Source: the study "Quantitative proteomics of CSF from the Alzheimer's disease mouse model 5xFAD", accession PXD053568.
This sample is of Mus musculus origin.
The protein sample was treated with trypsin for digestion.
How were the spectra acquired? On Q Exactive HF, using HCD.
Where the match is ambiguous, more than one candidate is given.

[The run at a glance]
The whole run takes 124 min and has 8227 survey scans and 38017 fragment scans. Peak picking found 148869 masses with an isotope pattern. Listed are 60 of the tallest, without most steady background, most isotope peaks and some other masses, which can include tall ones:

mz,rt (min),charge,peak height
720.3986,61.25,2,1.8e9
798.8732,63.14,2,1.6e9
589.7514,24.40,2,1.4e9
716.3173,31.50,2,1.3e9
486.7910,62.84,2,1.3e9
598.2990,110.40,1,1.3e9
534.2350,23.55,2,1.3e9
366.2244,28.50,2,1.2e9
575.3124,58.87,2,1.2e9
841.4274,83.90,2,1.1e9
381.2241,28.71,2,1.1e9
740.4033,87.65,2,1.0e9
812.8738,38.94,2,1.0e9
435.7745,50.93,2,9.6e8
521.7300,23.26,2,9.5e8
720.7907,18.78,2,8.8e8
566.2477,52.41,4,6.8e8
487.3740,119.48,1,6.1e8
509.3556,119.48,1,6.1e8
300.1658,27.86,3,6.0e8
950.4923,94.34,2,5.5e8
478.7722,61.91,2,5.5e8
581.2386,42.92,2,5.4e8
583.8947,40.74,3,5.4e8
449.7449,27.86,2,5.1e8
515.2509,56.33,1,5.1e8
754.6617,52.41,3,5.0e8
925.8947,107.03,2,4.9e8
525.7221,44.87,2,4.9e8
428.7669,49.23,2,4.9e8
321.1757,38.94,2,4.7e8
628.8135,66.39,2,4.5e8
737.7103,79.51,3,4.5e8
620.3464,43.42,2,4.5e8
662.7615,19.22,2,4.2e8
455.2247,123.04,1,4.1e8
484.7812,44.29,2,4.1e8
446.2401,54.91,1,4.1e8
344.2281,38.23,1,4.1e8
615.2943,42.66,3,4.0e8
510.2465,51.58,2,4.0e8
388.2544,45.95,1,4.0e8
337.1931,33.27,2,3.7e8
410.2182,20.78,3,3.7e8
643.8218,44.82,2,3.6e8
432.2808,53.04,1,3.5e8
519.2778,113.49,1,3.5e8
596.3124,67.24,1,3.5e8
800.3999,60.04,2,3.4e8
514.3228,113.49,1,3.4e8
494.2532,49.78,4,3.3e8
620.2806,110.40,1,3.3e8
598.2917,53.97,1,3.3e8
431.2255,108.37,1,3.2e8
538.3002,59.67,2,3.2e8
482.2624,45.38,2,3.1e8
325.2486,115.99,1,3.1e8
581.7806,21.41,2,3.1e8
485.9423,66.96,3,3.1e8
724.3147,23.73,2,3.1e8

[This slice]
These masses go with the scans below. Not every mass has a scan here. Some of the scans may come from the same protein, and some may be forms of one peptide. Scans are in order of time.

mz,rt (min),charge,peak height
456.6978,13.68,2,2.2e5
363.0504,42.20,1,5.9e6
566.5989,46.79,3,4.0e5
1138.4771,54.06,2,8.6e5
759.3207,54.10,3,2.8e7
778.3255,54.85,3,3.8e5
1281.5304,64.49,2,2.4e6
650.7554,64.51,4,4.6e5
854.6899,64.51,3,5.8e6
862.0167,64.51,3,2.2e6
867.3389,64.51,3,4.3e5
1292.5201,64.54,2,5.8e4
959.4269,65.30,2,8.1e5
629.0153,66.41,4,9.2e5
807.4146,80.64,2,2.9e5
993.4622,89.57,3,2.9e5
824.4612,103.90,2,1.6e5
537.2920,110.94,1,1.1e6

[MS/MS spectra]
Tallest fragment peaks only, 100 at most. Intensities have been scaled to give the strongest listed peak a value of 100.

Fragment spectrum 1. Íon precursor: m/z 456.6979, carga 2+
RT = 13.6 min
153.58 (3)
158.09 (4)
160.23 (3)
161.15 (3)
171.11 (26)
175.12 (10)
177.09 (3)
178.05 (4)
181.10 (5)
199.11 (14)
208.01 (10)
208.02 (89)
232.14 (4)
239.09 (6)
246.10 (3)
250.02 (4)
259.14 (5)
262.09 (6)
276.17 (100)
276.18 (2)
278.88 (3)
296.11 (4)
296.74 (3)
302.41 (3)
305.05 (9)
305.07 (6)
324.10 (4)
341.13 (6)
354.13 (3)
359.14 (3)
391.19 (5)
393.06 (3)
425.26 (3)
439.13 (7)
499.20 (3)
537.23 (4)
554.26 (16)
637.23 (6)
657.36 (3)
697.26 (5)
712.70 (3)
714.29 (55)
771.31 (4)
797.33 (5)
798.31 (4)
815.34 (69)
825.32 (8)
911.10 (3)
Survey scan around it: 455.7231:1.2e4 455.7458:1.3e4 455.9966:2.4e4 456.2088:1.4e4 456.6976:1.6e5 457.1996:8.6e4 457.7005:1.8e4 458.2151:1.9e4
Peak identities: 175.12 -> y1 | 276.17 -> y2 | 391.19 -> y3 | 554.26 -> y4 | 714.29 -> y5 | 815.34 -> y6 | 199.11 -> b2 | 359.14 -> b3 | 637.23 -> b5 | 158.09 -> y1-NH3 | 259.14 -> y2-NH3 | 537.23 -> y4-NH3 | 697.26 -> y5-NH3 | 797.33 -> y6-H2O | 798.31 -> y6-NH3 | 181.10 -> b2-H2O | 341.13 -> b3-H2O | 171.11 -> a2 | 262.09 -> int TC[Carbamidomethyl] | 296.11 -> int C[Carbamidomethyl]Y-CO | 324.10 -> int C[Carbamidomethyl]Y | 439.13 -> int C[Carbamidomethyl]YD
Best match: PTC[Carbamidomethyl]YDTR (99%)
Protein: Vitamin D-binding protein (Gc, P21614)

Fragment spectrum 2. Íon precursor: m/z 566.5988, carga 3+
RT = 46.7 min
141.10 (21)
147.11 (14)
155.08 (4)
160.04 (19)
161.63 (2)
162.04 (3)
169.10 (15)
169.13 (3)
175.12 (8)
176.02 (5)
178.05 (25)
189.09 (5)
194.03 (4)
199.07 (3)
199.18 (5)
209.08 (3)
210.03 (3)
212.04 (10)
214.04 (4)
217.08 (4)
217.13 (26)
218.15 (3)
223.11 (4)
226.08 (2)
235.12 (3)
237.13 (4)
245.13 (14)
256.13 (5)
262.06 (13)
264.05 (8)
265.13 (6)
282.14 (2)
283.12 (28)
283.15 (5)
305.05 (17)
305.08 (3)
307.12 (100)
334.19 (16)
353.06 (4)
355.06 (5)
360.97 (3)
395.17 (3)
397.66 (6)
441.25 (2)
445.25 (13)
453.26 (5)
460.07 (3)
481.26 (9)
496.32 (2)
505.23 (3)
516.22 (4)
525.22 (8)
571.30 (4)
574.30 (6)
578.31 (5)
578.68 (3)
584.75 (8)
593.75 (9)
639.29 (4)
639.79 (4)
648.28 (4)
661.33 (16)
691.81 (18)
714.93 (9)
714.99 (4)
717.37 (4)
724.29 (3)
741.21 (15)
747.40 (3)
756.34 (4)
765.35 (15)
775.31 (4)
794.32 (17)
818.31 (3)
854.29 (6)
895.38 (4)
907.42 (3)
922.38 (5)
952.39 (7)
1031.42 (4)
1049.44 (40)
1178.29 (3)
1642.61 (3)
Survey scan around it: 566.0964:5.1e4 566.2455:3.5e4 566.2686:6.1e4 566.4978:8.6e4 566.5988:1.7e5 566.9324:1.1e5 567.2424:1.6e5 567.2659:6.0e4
Peak identities: 147.11 -> y1 | 794.32 -> y6 | 397.66 -> y6²⁺ | 952.39 -> y8 | 1049.44 -> y9 | 525.22 -> y9²⁺ | 593.75 -> y10²⁺ | 691.81 -> y12²⁺ | 765.35 -> y13²⁺ | 169.10 -> b2 | 1031.42 -> y9-H2O | 516.22 -> y9-H2O²⁺ | 584.75 -> y10-H2O²⁺ | 756.34 -> y13-H2O²⁺ | 141.10 -> a2 | 256.13 -> int PGT | 334.19 -> int PVH | 441.25 -> int PFPV | 481.26 -> int FPVH | 578.31 -> int PFPVH
Best match: APFPVHPGTPEC[Carbamidomethyl]C[Carbamidomethyl]TK (99%)
Protein: Vitamin D-binding protein (Gc, P21614)

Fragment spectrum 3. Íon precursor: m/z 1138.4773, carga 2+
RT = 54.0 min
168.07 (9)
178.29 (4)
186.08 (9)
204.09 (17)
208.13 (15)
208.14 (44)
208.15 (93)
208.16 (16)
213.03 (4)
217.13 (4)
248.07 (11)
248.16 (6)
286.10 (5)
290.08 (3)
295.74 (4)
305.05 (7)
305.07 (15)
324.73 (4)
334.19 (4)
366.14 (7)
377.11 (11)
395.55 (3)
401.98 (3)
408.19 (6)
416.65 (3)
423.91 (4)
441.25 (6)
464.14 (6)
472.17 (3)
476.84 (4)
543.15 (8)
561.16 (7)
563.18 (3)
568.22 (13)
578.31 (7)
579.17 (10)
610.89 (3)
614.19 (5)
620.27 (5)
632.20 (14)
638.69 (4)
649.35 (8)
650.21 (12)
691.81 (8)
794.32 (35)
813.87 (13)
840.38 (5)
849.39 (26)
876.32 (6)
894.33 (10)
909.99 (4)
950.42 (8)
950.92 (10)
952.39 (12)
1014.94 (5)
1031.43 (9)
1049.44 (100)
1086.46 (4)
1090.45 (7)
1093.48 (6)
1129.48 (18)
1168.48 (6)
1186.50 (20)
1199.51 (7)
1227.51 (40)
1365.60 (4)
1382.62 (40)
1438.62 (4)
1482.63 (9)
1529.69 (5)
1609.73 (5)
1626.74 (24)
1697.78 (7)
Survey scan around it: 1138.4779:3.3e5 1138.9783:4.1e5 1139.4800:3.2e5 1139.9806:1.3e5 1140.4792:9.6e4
Compared with scan 2, the neutral mass is about 578.17 Da heavier. Shared peaks include scan 2's y6, y8, y9 and y12²⁺.
Peak identities: 248.16 -> y2 | 408.19 -> y3 | 568.22 -> y4 | 794.32 -> y6 | 952.39 -> y8 | 1049.44 -> y9 | 1186.50 -> y10 | 1382.62 -> y12 | 691.81 -> y12²⁺ | 1529.69 -> y13 | 1626.74 -> y14 | 813.87 -> y14²⁺ | 1697.78 -> y15 | 849.39 -> y15²⁺ | 950.42 -> y17²⁺ | 1014.94 -> y18²⁺ | 248.07 -> b2 | 377.11 -> b3 | 464.14 -> b4 | 579.17 -> b5 | 650.21 -> b6 | 894.33 -> b8 | 1090.45 -> b10 | 1227.51 -> b11 | 1482.63 -> b14 | 1031.43 -> y9-H2O | 1168.48 -> y10-H2O | 1365.60 -> y12-NH3 | 840.38 -> y15-H2O²⁺ | 561.16 -> b5-H2O | 632.20 -> b6-H2O | 876.32 -> b8-H2O | 1129.48 -> prec-H2O²⁺ | 290.08 -> int C[Carbamidomethyl]E | 334.19 -> int PVH | 441.25 -> int PFPV | 578.31 -> int PFPVH | 950.92 -> y17²⁺ M+1
Best match: SC[Carbamidomethyl]ESDAPFPVHPGTPEC[Carbamidomethyl]C[Carbamidomethyl]TK (99%)
Protein: Vitamin D-binding protein (Gc, P21614)

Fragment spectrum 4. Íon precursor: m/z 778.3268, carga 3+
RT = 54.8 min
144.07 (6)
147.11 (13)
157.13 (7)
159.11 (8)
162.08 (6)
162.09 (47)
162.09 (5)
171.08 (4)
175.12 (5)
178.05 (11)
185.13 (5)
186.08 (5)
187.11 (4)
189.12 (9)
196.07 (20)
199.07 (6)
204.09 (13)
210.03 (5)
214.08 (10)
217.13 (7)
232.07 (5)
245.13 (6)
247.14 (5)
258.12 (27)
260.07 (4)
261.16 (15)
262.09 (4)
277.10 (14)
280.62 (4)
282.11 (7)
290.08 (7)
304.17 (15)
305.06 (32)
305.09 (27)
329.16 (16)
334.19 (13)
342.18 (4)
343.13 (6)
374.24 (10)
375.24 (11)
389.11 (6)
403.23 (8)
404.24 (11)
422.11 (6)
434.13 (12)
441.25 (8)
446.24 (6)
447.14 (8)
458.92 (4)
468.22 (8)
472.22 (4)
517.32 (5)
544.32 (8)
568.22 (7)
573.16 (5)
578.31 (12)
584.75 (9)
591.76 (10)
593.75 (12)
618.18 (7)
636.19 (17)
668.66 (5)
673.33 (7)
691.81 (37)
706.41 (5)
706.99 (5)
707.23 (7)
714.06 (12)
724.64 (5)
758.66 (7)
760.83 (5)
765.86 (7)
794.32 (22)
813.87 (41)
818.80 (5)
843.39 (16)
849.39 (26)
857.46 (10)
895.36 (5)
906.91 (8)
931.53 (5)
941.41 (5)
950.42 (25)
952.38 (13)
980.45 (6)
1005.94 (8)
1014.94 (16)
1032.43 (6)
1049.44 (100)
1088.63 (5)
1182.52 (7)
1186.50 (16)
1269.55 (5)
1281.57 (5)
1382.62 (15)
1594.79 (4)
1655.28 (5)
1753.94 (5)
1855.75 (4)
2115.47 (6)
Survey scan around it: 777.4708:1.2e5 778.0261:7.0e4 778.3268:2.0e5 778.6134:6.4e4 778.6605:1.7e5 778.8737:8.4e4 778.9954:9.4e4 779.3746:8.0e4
Against scan 3, this peptide measures about 57.02 Da heavier. Shared peaks include scan 3's y9, y10, y12, y12²⁺, y14²⁺, y15²⁺, y17²⁺ and y18²⁺. Shifted by that mass: scan 3's b2 to 305.09, b3 to 434.13, b5 to 636.19, b6 to 707.23.
Peak identities: 147.11 -> y1 | 568.22 -> y4 | 794.32 -> y6 | 895.36 -> y7 | 952.38 -> y8 | 1049.44 -> y9 | 1186.50 -> y10 | 593.75 -> y10²⁺ | 1382.62 -> y12 | 691.81 -> y12²⁺ | 813.87 -> y14²⁺ | 849.39 -> y15²⁺ | 906.91 -> y16²⁺ | 950.42 -> y17²⁺ | 1014.94 -> y18²⁺ | 305.09 -> b2 | 434.13 -> b3 | 636.19 -> b5 | 707.23 -> b6 | 584.75 -> y10-H2O²⁺ | 941.41 -> y17-H2O²⁺ | 1005.94 -> y18-H2O²⁺ | 618.18 -> b5-H2O | 277.10 -> a2 | 217.13 -> int PF-CO | 245.13 -> int PF | 262.09 -> int C[Carbamidomethyl]T | 290.08 -> int C[Carbamidomethyl]E | 334.19 -> int PVH | 342.18 -> int PFP | 441.25 -> int PFPV | 578.31 -> int PFPVH
Best match: [Carbamidomethyl]-SC[Carbamidomethyl]ESDAPFPVHPGTPEC[Carbamidomethyl]C[Carbamidomethyl]TK (85%)
Protein: Vitamin D-binding protein (Gc, P21614)

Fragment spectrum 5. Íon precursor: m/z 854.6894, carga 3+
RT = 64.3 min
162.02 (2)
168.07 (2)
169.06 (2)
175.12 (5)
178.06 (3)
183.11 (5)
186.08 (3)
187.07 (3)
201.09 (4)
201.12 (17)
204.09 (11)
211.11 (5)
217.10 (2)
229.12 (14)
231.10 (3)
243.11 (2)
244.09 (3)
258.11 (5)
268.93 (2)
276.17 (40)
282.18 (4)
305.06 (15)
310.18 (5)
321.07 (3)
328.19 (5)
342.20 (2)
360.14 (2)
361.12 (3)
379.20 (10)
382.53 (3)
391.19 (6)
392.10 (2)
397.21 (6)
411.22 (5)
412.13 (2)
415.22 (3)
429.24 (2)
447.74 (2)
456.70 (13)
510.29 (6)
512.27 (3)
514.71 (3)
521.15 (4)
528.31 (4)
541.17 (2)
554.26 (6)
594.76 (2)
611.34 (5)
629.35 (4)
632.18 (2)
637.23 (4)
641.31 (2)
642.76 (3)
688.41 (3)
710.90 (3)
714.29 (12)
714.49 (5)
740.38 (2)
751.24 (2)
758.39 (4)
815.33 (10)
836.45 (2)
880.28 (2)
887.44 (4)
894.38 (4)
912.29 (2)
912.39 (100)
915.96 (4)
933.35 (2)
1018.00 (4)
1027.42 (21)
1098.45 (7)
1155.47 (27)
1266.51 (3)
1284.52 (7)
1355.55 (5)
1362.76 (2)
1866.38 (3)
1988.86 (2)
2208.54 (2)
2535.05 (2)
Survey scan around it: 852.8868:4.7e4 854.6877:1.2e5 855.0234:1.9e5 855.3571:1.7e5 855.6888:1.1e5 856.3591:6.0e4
Against scan 1, the neutral mass is about 1649.67 Da heavier. Recurring here: scan 1's y1, y2, y3, y4, y5 and y6.
Peak identities: 175.12 -> y1 | 276.17 -> y2 | 391.19 -> y3 | 554.26 -> y4 | 714.29 -> y5 | 815.33 -> y6 | 912.39 -> y7 | 456.70 -> y7²⁺ | 1027.42 -> y8 | 1098.45 -> y9 | 1155.47 -> y10 | 1284.52 -> y11 | 642.76 -> y11²⁺ | 1355.55 -> y12 | 229.12 -> b2 | 328.19 -> b3 | 415.22 -> b4 | 528.31 -> b5 | 629.35 -> b6 | 758.39 -> b7 | 887.44 -> b8 | 894.38 -> y7-H2O | 1266.51 -> y11-H2O | 211.11 -> b2-H2O | 310.18 -> b3-H2O | 397.21 -> b4-H2O | 510.29 -> b5-H2O | 611.34 -> b6-H2O | 740.38 -> b7-H2O | 201.12 -> a2 | 169.06 -> int EG-H2O | 187.07 -> int EG | 201.09 -> int AE | 231.10 -> int TE | 244.09 -> int GAD | 258.11 -> int AEG | 321.07 -> int C[Carbamidomethyl]C[Carbamidomethyl] | 360.14 -> int TEE | 361.12 -> int C[Carbamidomethyl]AE | 392.10 -> int C[Carbamidomethyl]C[Carbamidomethyl]A | 521.15 -> int EC[Carbamidomethyl]C[Carbamidomethyl]A | 637.23 -> int PTC[Carbamidomethyl]YD
Best match: EVVSLTEEC[Carbamidomethyl]C[Carbamidomethyl]AEGADPTC[Carbamidomethyl]YDTR (99%)
Protein: Vitamin D-binding protein (Gc, P21614)

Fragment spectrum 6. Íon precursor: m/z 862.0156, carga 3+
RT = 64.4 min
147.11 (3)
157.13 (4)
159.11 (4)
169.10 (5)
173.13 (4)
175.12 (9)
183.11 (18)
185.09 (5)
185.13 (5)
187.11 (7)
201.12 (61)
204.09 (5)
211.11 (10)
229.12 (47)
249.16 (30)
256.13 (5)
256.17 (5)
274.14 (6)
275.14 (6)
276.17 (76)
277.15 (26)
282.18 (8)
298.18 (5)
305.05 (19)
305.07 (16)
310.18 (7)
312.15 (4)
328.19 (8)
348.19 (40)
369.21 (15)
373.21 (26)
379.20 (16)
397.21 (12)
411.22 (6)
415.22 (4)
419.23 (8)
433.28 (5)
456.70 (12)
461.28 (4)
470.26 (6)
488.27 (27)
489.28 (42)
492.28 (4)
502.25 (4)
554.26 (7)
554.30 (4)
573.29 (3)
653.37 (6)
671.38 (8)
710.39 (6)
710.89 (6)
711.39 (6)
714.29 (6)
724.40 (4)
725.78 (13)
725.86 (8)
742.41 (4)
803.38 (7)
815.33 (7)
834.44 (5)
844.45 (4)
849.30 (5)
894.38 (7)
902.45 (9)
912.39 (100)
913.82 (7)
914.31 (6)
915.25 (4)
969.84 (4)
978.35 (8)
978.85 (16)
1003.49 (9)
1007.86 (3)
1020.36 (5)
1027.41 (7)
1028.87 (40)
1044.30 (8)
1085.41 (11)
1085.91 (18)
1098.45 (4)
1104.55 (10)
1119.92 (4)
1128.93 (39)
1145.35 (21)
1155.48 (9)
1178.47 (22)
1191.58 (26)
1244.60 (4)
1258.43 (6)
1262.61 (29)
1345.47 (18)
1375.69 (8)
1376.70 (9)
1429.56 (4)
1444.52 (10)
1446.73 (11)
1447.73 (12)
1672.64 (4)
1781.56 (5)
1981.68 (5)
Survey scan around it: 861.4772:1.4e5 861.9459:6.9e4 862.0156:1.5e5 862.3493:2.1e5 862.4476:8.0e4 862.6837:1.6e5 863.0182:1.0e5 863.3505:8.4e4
Compared with scan 5, the neutral mass is about 21.98 Da heavier. Shared peaks include scan 5's y4, y5, y6, y7, y7²⁺, y8, y9 and y10.
Peak identities: 175.12 -> y1 | 276.17 -> y2 | 554.26 -> y4 | 714.29 -> y5 | 815.33 -> y6 | 912.39 -> y7 | 456.70 -> y7²⁺ | 1027.41 -> y8 | 1098.45 -> y9 | 1155.48 -> y10 | 849.30 -> y14²⁺ | 913.82 -> y15²⁺ | 978.35 -> y16²⁺ | 1028.87 -> y17²⁺ | 1085.41 -> y18²⁺ | 1128.93 -> y19²⁺ | 1178.47 -> y20²⁺ | 229.12 -> b2 | 328.19 -> b3 | 415.22 -> b4 | 1429.56 -> b12 | 1672.64 -> b15 | 894.38 -> y7-H2O | 969.84 -> y16-NH3²⁺ | 1020.36 -> y17-NH3²⁺ | 1119.92 -> y19-H2O²⁺ | 211.11 -> b2-H2O | 310.18 -> b3-H2O | 397.21 -> b4-H2O | 201.12 -> a2 | 159.11 -> int VS-CO | 169.10 -> int VS-H2O | 187.11 -> int VS | 978.85 -> y16²⁺ M+1 | 1085.91 -> y18²⁺ M+1
Best match: EVVSLTEEC[Carbamidomethyl]C[Carbamidomethyl]AEGADPTC[Carbamidomethyl]YDTR with a sodium ion in place of a proton (+21.982 Da); the site is not settled (90%)
Protein: Vitamin D-binding protein (Gc, P21614)

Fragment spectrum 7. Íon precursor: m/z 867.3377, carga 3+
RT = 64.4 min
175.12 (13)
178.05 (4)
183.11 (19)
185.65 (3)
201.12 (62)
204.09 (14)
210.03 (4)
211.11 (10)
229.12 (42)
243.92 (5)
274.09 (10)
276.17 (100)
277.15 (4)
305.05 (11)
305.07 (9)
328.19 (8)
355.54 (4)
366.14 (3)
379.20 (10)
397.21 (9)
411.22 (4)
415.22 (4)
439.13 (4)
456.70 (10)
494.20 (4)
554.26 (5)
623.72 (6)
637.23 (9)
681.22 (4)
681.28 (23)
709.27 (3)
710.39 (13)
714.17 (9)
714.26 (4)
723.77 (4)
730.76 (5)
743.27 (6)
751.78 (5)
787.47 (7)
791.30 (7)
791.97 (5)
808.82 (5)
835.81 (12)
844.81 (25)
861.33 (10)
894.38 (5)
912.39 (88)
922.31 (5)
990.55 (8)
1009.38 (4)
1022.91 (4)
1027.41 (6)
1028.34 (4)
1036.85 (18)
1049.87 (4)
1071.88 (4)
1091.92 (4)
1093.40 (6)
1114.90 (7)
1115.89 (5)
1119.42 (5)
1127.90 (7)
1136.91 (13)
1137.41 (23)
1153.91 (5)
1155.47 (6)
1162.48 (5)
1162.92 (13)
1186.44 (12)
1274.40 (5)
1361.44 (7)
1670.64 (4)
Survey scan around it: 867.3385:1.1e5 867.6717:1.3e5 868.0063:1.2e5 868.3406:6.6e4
Peak identities: 175.12 -> y1 | 276.17 -> y2 | 554.26 -> y4 | 912.39 -> y7 | 456.70 -> y7²⁺ | 1027.41 -> y8 | 1155.47 -> y10 | 1036.85 -> y17²⁺ | 1093.40 -> y18²⁺ | 1136.91 -> y19²⁺ | 1186.44 -> y20²⁺ | 791.30 -> y20³⁺ | 229.12 -> b2 | 328.19 -> b3 | 415.22 -> b4 | 894.38 -> y7-H2O | 1028.34 -> y17-NH3²⁺ | 1127.90 -> y19-H2O²⁺ | 211.11 -> b2-H2O | 397.21 -> b4-H2O | 201.12 -> a2 | 861.33 -> prec-H2O³⁺ | 439.13 -> int C[Carbamidomethyl]YD | 637.23 -> int PTC[Carbamidomethyl]YD | 1137.41 -> y19²⁺ M+1
Best match: EVVSLTEEC[Carbamidomethyl]C[Carbamidomethyl]AEGADPTC[Carbamidomethyl]YDTR and a calcium ion in place of two protons (+37.947 Da), position not fixed by the fragments (40%)
Protein: Vitamin D-binding protein (Gc, P21614), if the peptide is right

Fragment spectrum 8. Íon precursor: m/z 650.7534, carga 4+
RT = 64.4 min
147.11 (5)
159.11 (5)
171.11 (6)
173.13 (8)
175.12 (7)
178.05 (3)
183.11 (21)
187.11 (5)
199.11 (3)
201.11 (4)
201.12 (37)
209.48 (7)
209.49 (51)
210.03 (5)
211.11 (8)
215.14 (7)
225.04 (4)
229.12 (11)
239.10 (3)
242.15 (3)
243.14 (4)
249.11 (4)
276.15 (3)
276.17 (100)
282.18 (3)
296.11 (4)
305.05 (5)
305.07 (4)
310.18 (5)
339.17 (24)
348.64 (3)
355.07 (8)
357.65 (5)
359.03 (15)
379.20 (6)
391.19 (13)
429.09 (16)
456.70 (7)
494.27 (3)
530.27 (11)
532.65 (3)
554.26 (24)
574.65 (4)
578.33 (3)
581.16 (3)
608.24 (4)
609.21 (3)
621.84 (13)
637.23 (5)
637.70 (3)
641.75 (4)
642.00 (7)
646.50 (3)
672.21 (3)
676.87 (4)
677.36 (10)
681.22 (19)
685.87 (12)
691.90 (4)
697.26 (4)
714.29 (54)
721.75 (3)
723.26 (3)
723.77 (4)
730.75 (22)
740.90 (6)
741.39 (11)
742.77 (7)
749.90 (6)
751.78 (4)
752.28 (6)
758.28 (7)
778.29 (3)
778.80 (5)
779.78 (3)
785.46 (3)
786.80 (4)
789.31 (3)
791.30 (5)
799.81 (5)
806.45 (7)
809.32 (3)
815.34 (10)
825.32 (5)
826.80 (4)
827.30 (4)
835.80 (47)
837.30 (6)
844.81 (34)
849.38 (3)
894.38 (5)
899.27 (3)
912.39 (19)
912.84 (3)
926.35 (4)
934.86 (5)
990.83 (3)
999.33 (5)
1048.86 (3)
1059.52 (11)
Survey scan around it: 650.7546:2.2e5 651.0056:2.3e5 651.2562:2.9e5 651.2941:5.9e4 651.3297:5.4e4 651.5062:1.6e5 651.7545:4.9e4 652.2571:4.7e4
Peak identities: 175.12 -> y1 | 276.17 -> y2 | 391.19 -> y3 | 554.26 -> y4 | 714.29 -> y5 | 357.65 -> y5²⁺ | 815.34 -> y6 | 912.39 -> y7 | 456.70 -> y7²⁺ | 697.26 -> y12²⁺ | 229.12 -> b2 | 348.64 -> y5-H2O²⁺ | 894.38 -> y7-H2O | 211.11 -> b2-H2O | 310.18 -> b3-H2O | 201.12 -> a2 | 646.50 -> prec-NH3⁴⁺ | 637.23 -> int PTC[Carbamidomethyl]YD
Best match: EVVSLTEEC[Carbamidomethyl]C[Carbamidomethyl]AEGADPTC[Carbamidomethyl]YDTR + a calcium ion in place of two protons (+37.947 Da) (site open) (40%)
Protein: Vitamin D-binding protein (Gc, P21614), if the peptide is right

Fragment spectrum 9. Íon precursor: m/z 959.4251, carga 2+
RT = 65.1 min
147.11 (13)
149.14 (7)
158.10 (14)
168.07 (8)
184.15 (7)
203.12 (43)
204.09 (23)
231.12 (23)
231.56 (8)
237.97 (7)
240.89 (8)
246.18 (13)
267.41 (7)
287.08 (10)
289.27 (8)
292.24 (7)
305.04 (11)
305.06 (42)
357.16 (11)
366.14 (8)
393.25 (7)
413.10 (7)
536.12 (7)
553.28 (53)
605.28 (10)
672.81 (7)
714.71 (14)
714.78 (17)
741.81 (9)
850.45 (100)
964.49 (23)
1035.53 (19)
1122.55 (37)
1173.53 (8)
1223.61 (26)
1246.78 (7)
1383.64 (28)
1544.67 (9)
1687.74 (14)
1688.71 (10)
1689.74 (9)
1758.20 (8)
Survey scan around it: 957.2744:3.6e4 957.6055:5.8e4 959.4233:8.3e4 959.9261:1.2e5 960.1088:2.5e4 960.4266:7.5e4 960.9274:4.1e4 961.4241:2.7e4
Peak identities: 147.11 -> y1 | 246.18 -> y2 | 393.25 -> y3 | 553.28 -> y4 | 850.45 -> y7 | 964.49 -> y8 | 1035.53 -> y9 | 1122.55 -> y10 | 1223.61 -> y11 | 1383.64 -> y12 | 1687.74 -> y15 | 231.12 -> b2 | 357.16 -> b4-H2O | 203.12 -> a2 | 605.28 -> int PTVC[Carbamidomethyl]F
Best match: MVGSC[Carbamidomethyl]C[Carbamidomethyl]TSANPTVC[Carbamidomethyl]FVK (99%)
Protein: Vitamin D-binding protein (Gc, P21614)

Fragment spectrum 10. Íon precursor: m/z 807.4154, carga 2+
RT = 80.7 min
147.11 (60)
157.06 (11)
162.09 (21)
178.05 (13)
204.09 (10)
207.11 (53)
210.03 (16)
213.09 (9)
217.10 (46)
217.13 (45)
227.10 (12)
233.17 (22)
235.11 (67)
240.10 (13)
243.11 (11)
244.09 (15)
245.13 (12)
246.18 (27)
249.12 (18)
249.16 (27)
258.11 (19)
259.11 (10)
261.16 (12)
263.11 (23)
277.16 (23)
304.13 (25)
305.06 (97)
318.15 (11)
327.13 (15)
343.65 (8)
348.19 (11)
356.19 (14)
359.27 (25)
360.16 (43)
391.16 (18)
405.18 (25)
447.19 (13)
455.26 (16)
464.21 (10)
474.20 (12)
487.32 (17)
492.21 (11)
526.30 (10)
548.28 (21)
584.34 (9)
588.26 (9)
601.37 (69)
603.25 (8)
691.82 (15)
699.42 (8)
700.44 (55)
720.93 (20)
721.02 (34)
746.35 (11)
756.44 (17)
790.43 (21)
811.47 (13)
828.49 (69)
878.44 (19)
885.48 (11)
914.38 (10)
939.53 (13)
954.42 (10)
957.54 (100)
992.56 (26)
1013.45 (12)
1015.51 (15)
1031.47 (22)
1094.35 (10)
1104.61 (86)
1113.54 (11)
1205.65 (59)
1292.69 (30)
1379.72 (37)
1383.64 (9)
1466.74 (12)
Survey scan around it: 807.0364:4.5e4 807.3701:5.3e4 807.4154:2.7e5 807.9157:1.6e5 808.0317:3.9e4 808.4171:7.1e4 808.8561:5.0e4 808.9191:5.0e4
Peak identities: 147.11 -> y1 | 246.18 -> y2 | 359.27 -> y3 | 487.32 -> y4 | 601.37 -> y5 | 700.44 -> y6 | 828.49 -> y7 | 957.54 -> y8 | 1104.61 -> y9 | 1205.65 -> y10 | 1292.69 -> y11 | 1379.72 -> y12 | 1466.74 -> y13 | 235.11 -> b2 | 914.38 -> b8 | 1013.45 -> b9 | 584.34 -> y5-NH3 | 811.47 -> y7-NH3 | 939.53 -> y8-H2O | 217.10 -> b2-H2O | 304.13 -> b3-H2O | 391.16 -> b4-H2O | 492.21 -> b5-H2O | 207.11 -> a2 | 240.10 -> int EQ-H2O | 243.11 -> int NQ | 249.12 -> int TF | 258.11 -> int EQ | 356.19 -> int NQL | 405.18 -> int FEQ | 455.26 -> int VNQL
Best match: FSSSTFEQVNQLVK (99%)
Protein: Vitamin D-binding protein (Gc, P21614)

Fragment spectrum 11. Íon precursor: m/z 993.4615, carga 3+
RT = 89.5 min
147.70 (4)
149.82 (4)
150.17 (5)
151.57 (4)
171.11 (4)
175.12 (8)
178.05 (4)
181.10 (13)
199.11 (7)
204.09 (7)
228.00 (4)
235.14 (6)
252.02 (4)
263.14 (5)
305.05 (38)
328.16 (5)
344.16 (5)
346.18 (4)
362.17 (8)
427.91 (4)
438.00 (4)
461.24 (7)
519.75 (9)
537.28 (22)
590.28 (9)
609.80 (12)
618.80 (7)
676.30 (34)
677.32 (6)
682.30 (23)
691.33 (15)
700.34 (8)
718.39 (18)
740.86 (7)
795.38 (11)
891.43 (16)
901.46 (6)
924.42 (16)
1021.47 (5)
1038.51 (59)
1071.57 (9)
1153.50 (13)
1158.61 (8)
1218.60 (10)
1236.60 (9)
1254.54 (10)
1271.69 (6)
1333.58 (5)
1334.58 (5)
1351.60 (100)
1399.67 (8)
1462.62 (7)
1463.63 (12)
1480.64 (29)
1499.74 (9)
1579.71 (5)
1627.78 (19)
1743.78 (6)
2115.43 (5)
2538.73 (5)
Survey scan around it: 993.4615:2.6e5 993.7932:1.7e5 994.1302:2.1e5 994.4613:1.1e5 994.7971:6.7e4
Peak identities: 175.12 -> y1 | 682.30 -> y5 | 795.38 -> y6 | 924.42 -> y7 | 1153.50 -> y9 | 1254.54 -> y10 | 1351.60 -> y11 | 676.30 -> y11²⁺ | 1480.64 -> y12 | 1579.71 -> y13 | 537.28 -> b5 | 891.43 -> b8 | 1038.51 -> b9 | 519.75 -> b9²⁺ | 1236.60 -> b11 | 618.80 -> b11²⁺ | 1399.67 -> b12 | 700.34 -> b12²⁺ | 1627.78 -> b14 | 1333.58 -> y11-H2O | 1334.58 -> y11-NH3 | 1462.62 -> y12-H2O | 1463.63 -> y12-NH3 | 1021.47 -> b9-NH3 | 1218.60 -> b11-H2O | 609.80 -> b11-H2O²⁺ | 691.33 -> b12-H2O²⁺ | 740.86 -> b13-H2O²⁺ | 171.11 -> int PT-CO | 181.10 -> int PT-H2O | 199.11 -> int PT | 235.14 -> int YV-CO | 263.14 -> int YV | 328.16 -> int FPT-H2O | 344.16 -> int PTY-H2O | 346.18 -> int FPT | 362.17 -> int PTY | 461.24 -> int PTYV | 590.28 -> int PTYVE
Best match: ALSHQPQEFPTYVEPTNDEIC[Carbamidomethyl]EAFR (99%)
Protein: Vitamin D-binding protein (Gc, P21614)

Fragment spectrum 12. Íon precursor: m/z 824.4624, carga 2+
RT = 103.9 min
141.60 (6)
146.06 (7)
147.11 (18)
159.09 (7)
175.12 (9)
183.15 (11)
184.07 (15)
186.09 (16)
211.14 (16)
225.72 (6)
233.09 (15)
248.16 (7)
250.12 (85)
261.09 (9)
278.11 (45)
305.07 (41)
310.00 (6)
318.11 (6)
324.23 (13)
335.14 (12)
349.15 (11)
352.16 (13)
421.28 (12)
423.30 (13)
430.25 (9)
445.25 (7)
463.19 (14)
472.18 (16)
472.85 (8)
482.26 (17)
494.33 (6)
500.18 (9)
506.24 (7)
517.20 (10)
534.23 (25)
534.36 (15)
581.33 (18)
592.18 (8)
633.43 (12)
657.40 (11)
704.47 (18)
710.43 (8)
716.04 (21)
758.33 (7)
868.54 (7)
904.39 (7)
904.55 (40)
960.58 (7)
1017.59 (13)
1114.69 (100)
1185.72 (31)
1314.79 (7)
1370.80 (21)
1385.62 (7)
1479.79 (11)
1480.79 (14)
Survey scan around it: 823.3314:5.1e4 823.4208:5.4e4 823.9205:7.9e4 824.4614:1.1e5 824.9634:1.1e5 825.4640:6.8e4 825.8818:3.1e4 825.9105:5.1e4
Peak identities: 147.11 -> y1 | 248.16 -> y2 | 482.26 -> y4 | 581.33 -> y5 | 904.55 -> y8 | 1114.69 -> y10 | 1185.72 -> y11 | 657.40 -> y12²⁺ | 1370.80 -> y13 | 278.11 -> b2 | 335.14 -> b3 | 463.19 -> b4 | 534.23 -> b5 | 261.09 -> b2-NH3 | 318.11 -> b3-NH3 | 517.20 -> b5-NH3 | 250.12 -> a2 | 506.24 -> a5 | 183.15 -> int PL-CO | 186.09 -> int GQ | 211.14 -> int PL | 324.23 -> int LPL | 349.15 -> int YGQ | 421.28 -> int PLPL | 423.30 -> int PLLV | 494.33 -> int PLLVA | 534.36 -> int PLPLL | 633.43 -> int PLPLLV
Best match: NYGQAPLPLLVAYTK (99%)
Protein: Vitamin D-binding protein (Gc, P21614)

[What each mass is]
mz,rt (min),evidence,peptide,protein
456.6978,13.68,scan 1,PTC[Carbamidomethyl]YDTR,Gc
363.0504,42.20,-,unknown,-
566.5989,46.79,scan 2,APFPVHPGTPEC[Carbamidomethyl]C[Carbamidomethyl]TK,Gc
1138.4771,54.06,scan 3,SC[Carbamidomethyl]ESDAPFPVHPGTPEC[Carbamidomethyl]C[Carbamidomethyl]TK,Gc
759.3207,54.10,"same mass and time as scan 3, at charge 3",SC[Carbamidomethyl]ESDAPFPVHPGTPEC[Carbamidomethyl]C[Carbamidomethyl]TK,Gc
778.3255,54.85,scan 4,[Carbamidomethyl]-SC[Carbamidomethyl]ESDAPFPVHPGTPEC[Carbamidomethyl]C[Carbamidomethyl]TK,Gc
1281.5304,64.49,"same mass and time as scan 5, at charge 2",EVVSLTEEC[Carbamidomethyl]C[Carbamidomethyl]AEGADPTC[Carbamidomethyl]YDTR,Gc
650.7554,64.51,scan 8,EVVSLTEEC[Carbamidomethyl]C[Carbamidomethyl]AEGADPTC[Carbamidomethyl]YDTR with a calcium ion in place of two protons (+37.947 Da) (unlocalised) (only a guess),"Gc, if the peptide is right"
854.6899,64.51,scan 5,EVVSLTEEC[Carbamidomethyl]C[Carbamidomethyl]AEGADPTC[Carbamidomethyl]YDTR,Gc
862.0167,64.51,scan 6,EVVSLTEEC[Carbamidomethyl]C[Carbamidomethyl]AEGADPTC[Carbamidomethyl]YDTR with a sodium ion in place of a proton (+21.982 Da) (unlocalised),Gc
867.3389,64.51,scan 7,"EVVSLTEEC[Carbamidomethyl]C[Carbamidomethyl]AEGADPTC[Carbamidomethyl]YDTR and a calcium ion in place of two protons (+37.947 Da), position not fixed by the fragments (only a guess)","Gc, if the peptide is right"
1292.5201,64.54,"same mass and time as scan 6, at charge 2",EVVSLTEEC[Carbamidomethyl]C[Carbamidomethyl]AEGADPTC[Carbamidomethyl]YDTR with a sodium ion in place of a proton (+21.982 Da) (unlocalised),Gc
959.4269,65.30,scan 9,MVGSC[Carbamidomethyl]C[Carbamidomethyl]TSANPTVC[Carbamidomethyl]FVK,Gc
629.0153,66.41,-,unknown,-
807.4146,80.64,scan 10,FSSSTFEQVNQLVK,Gc
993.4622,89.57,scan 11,ALSHQPQEFPTYVEPTNDEIC[Carbamidomethyl]EAFR,Gc
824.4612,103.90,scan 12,NYGQAPLPLLVAYTK,Gc
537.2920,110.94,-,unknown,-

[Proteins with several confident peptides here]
- Scans 1, 2, 3, 4, 5, 6, 9, 10, 11 and 12: 8 peptides of Vitamin D-binding protein (Gc, P21614). These scans cover residues 52-87, 95-114, 125-149, 166-180 and 185-201 of its 476 residues. Scans 7 and 8 may belong here too.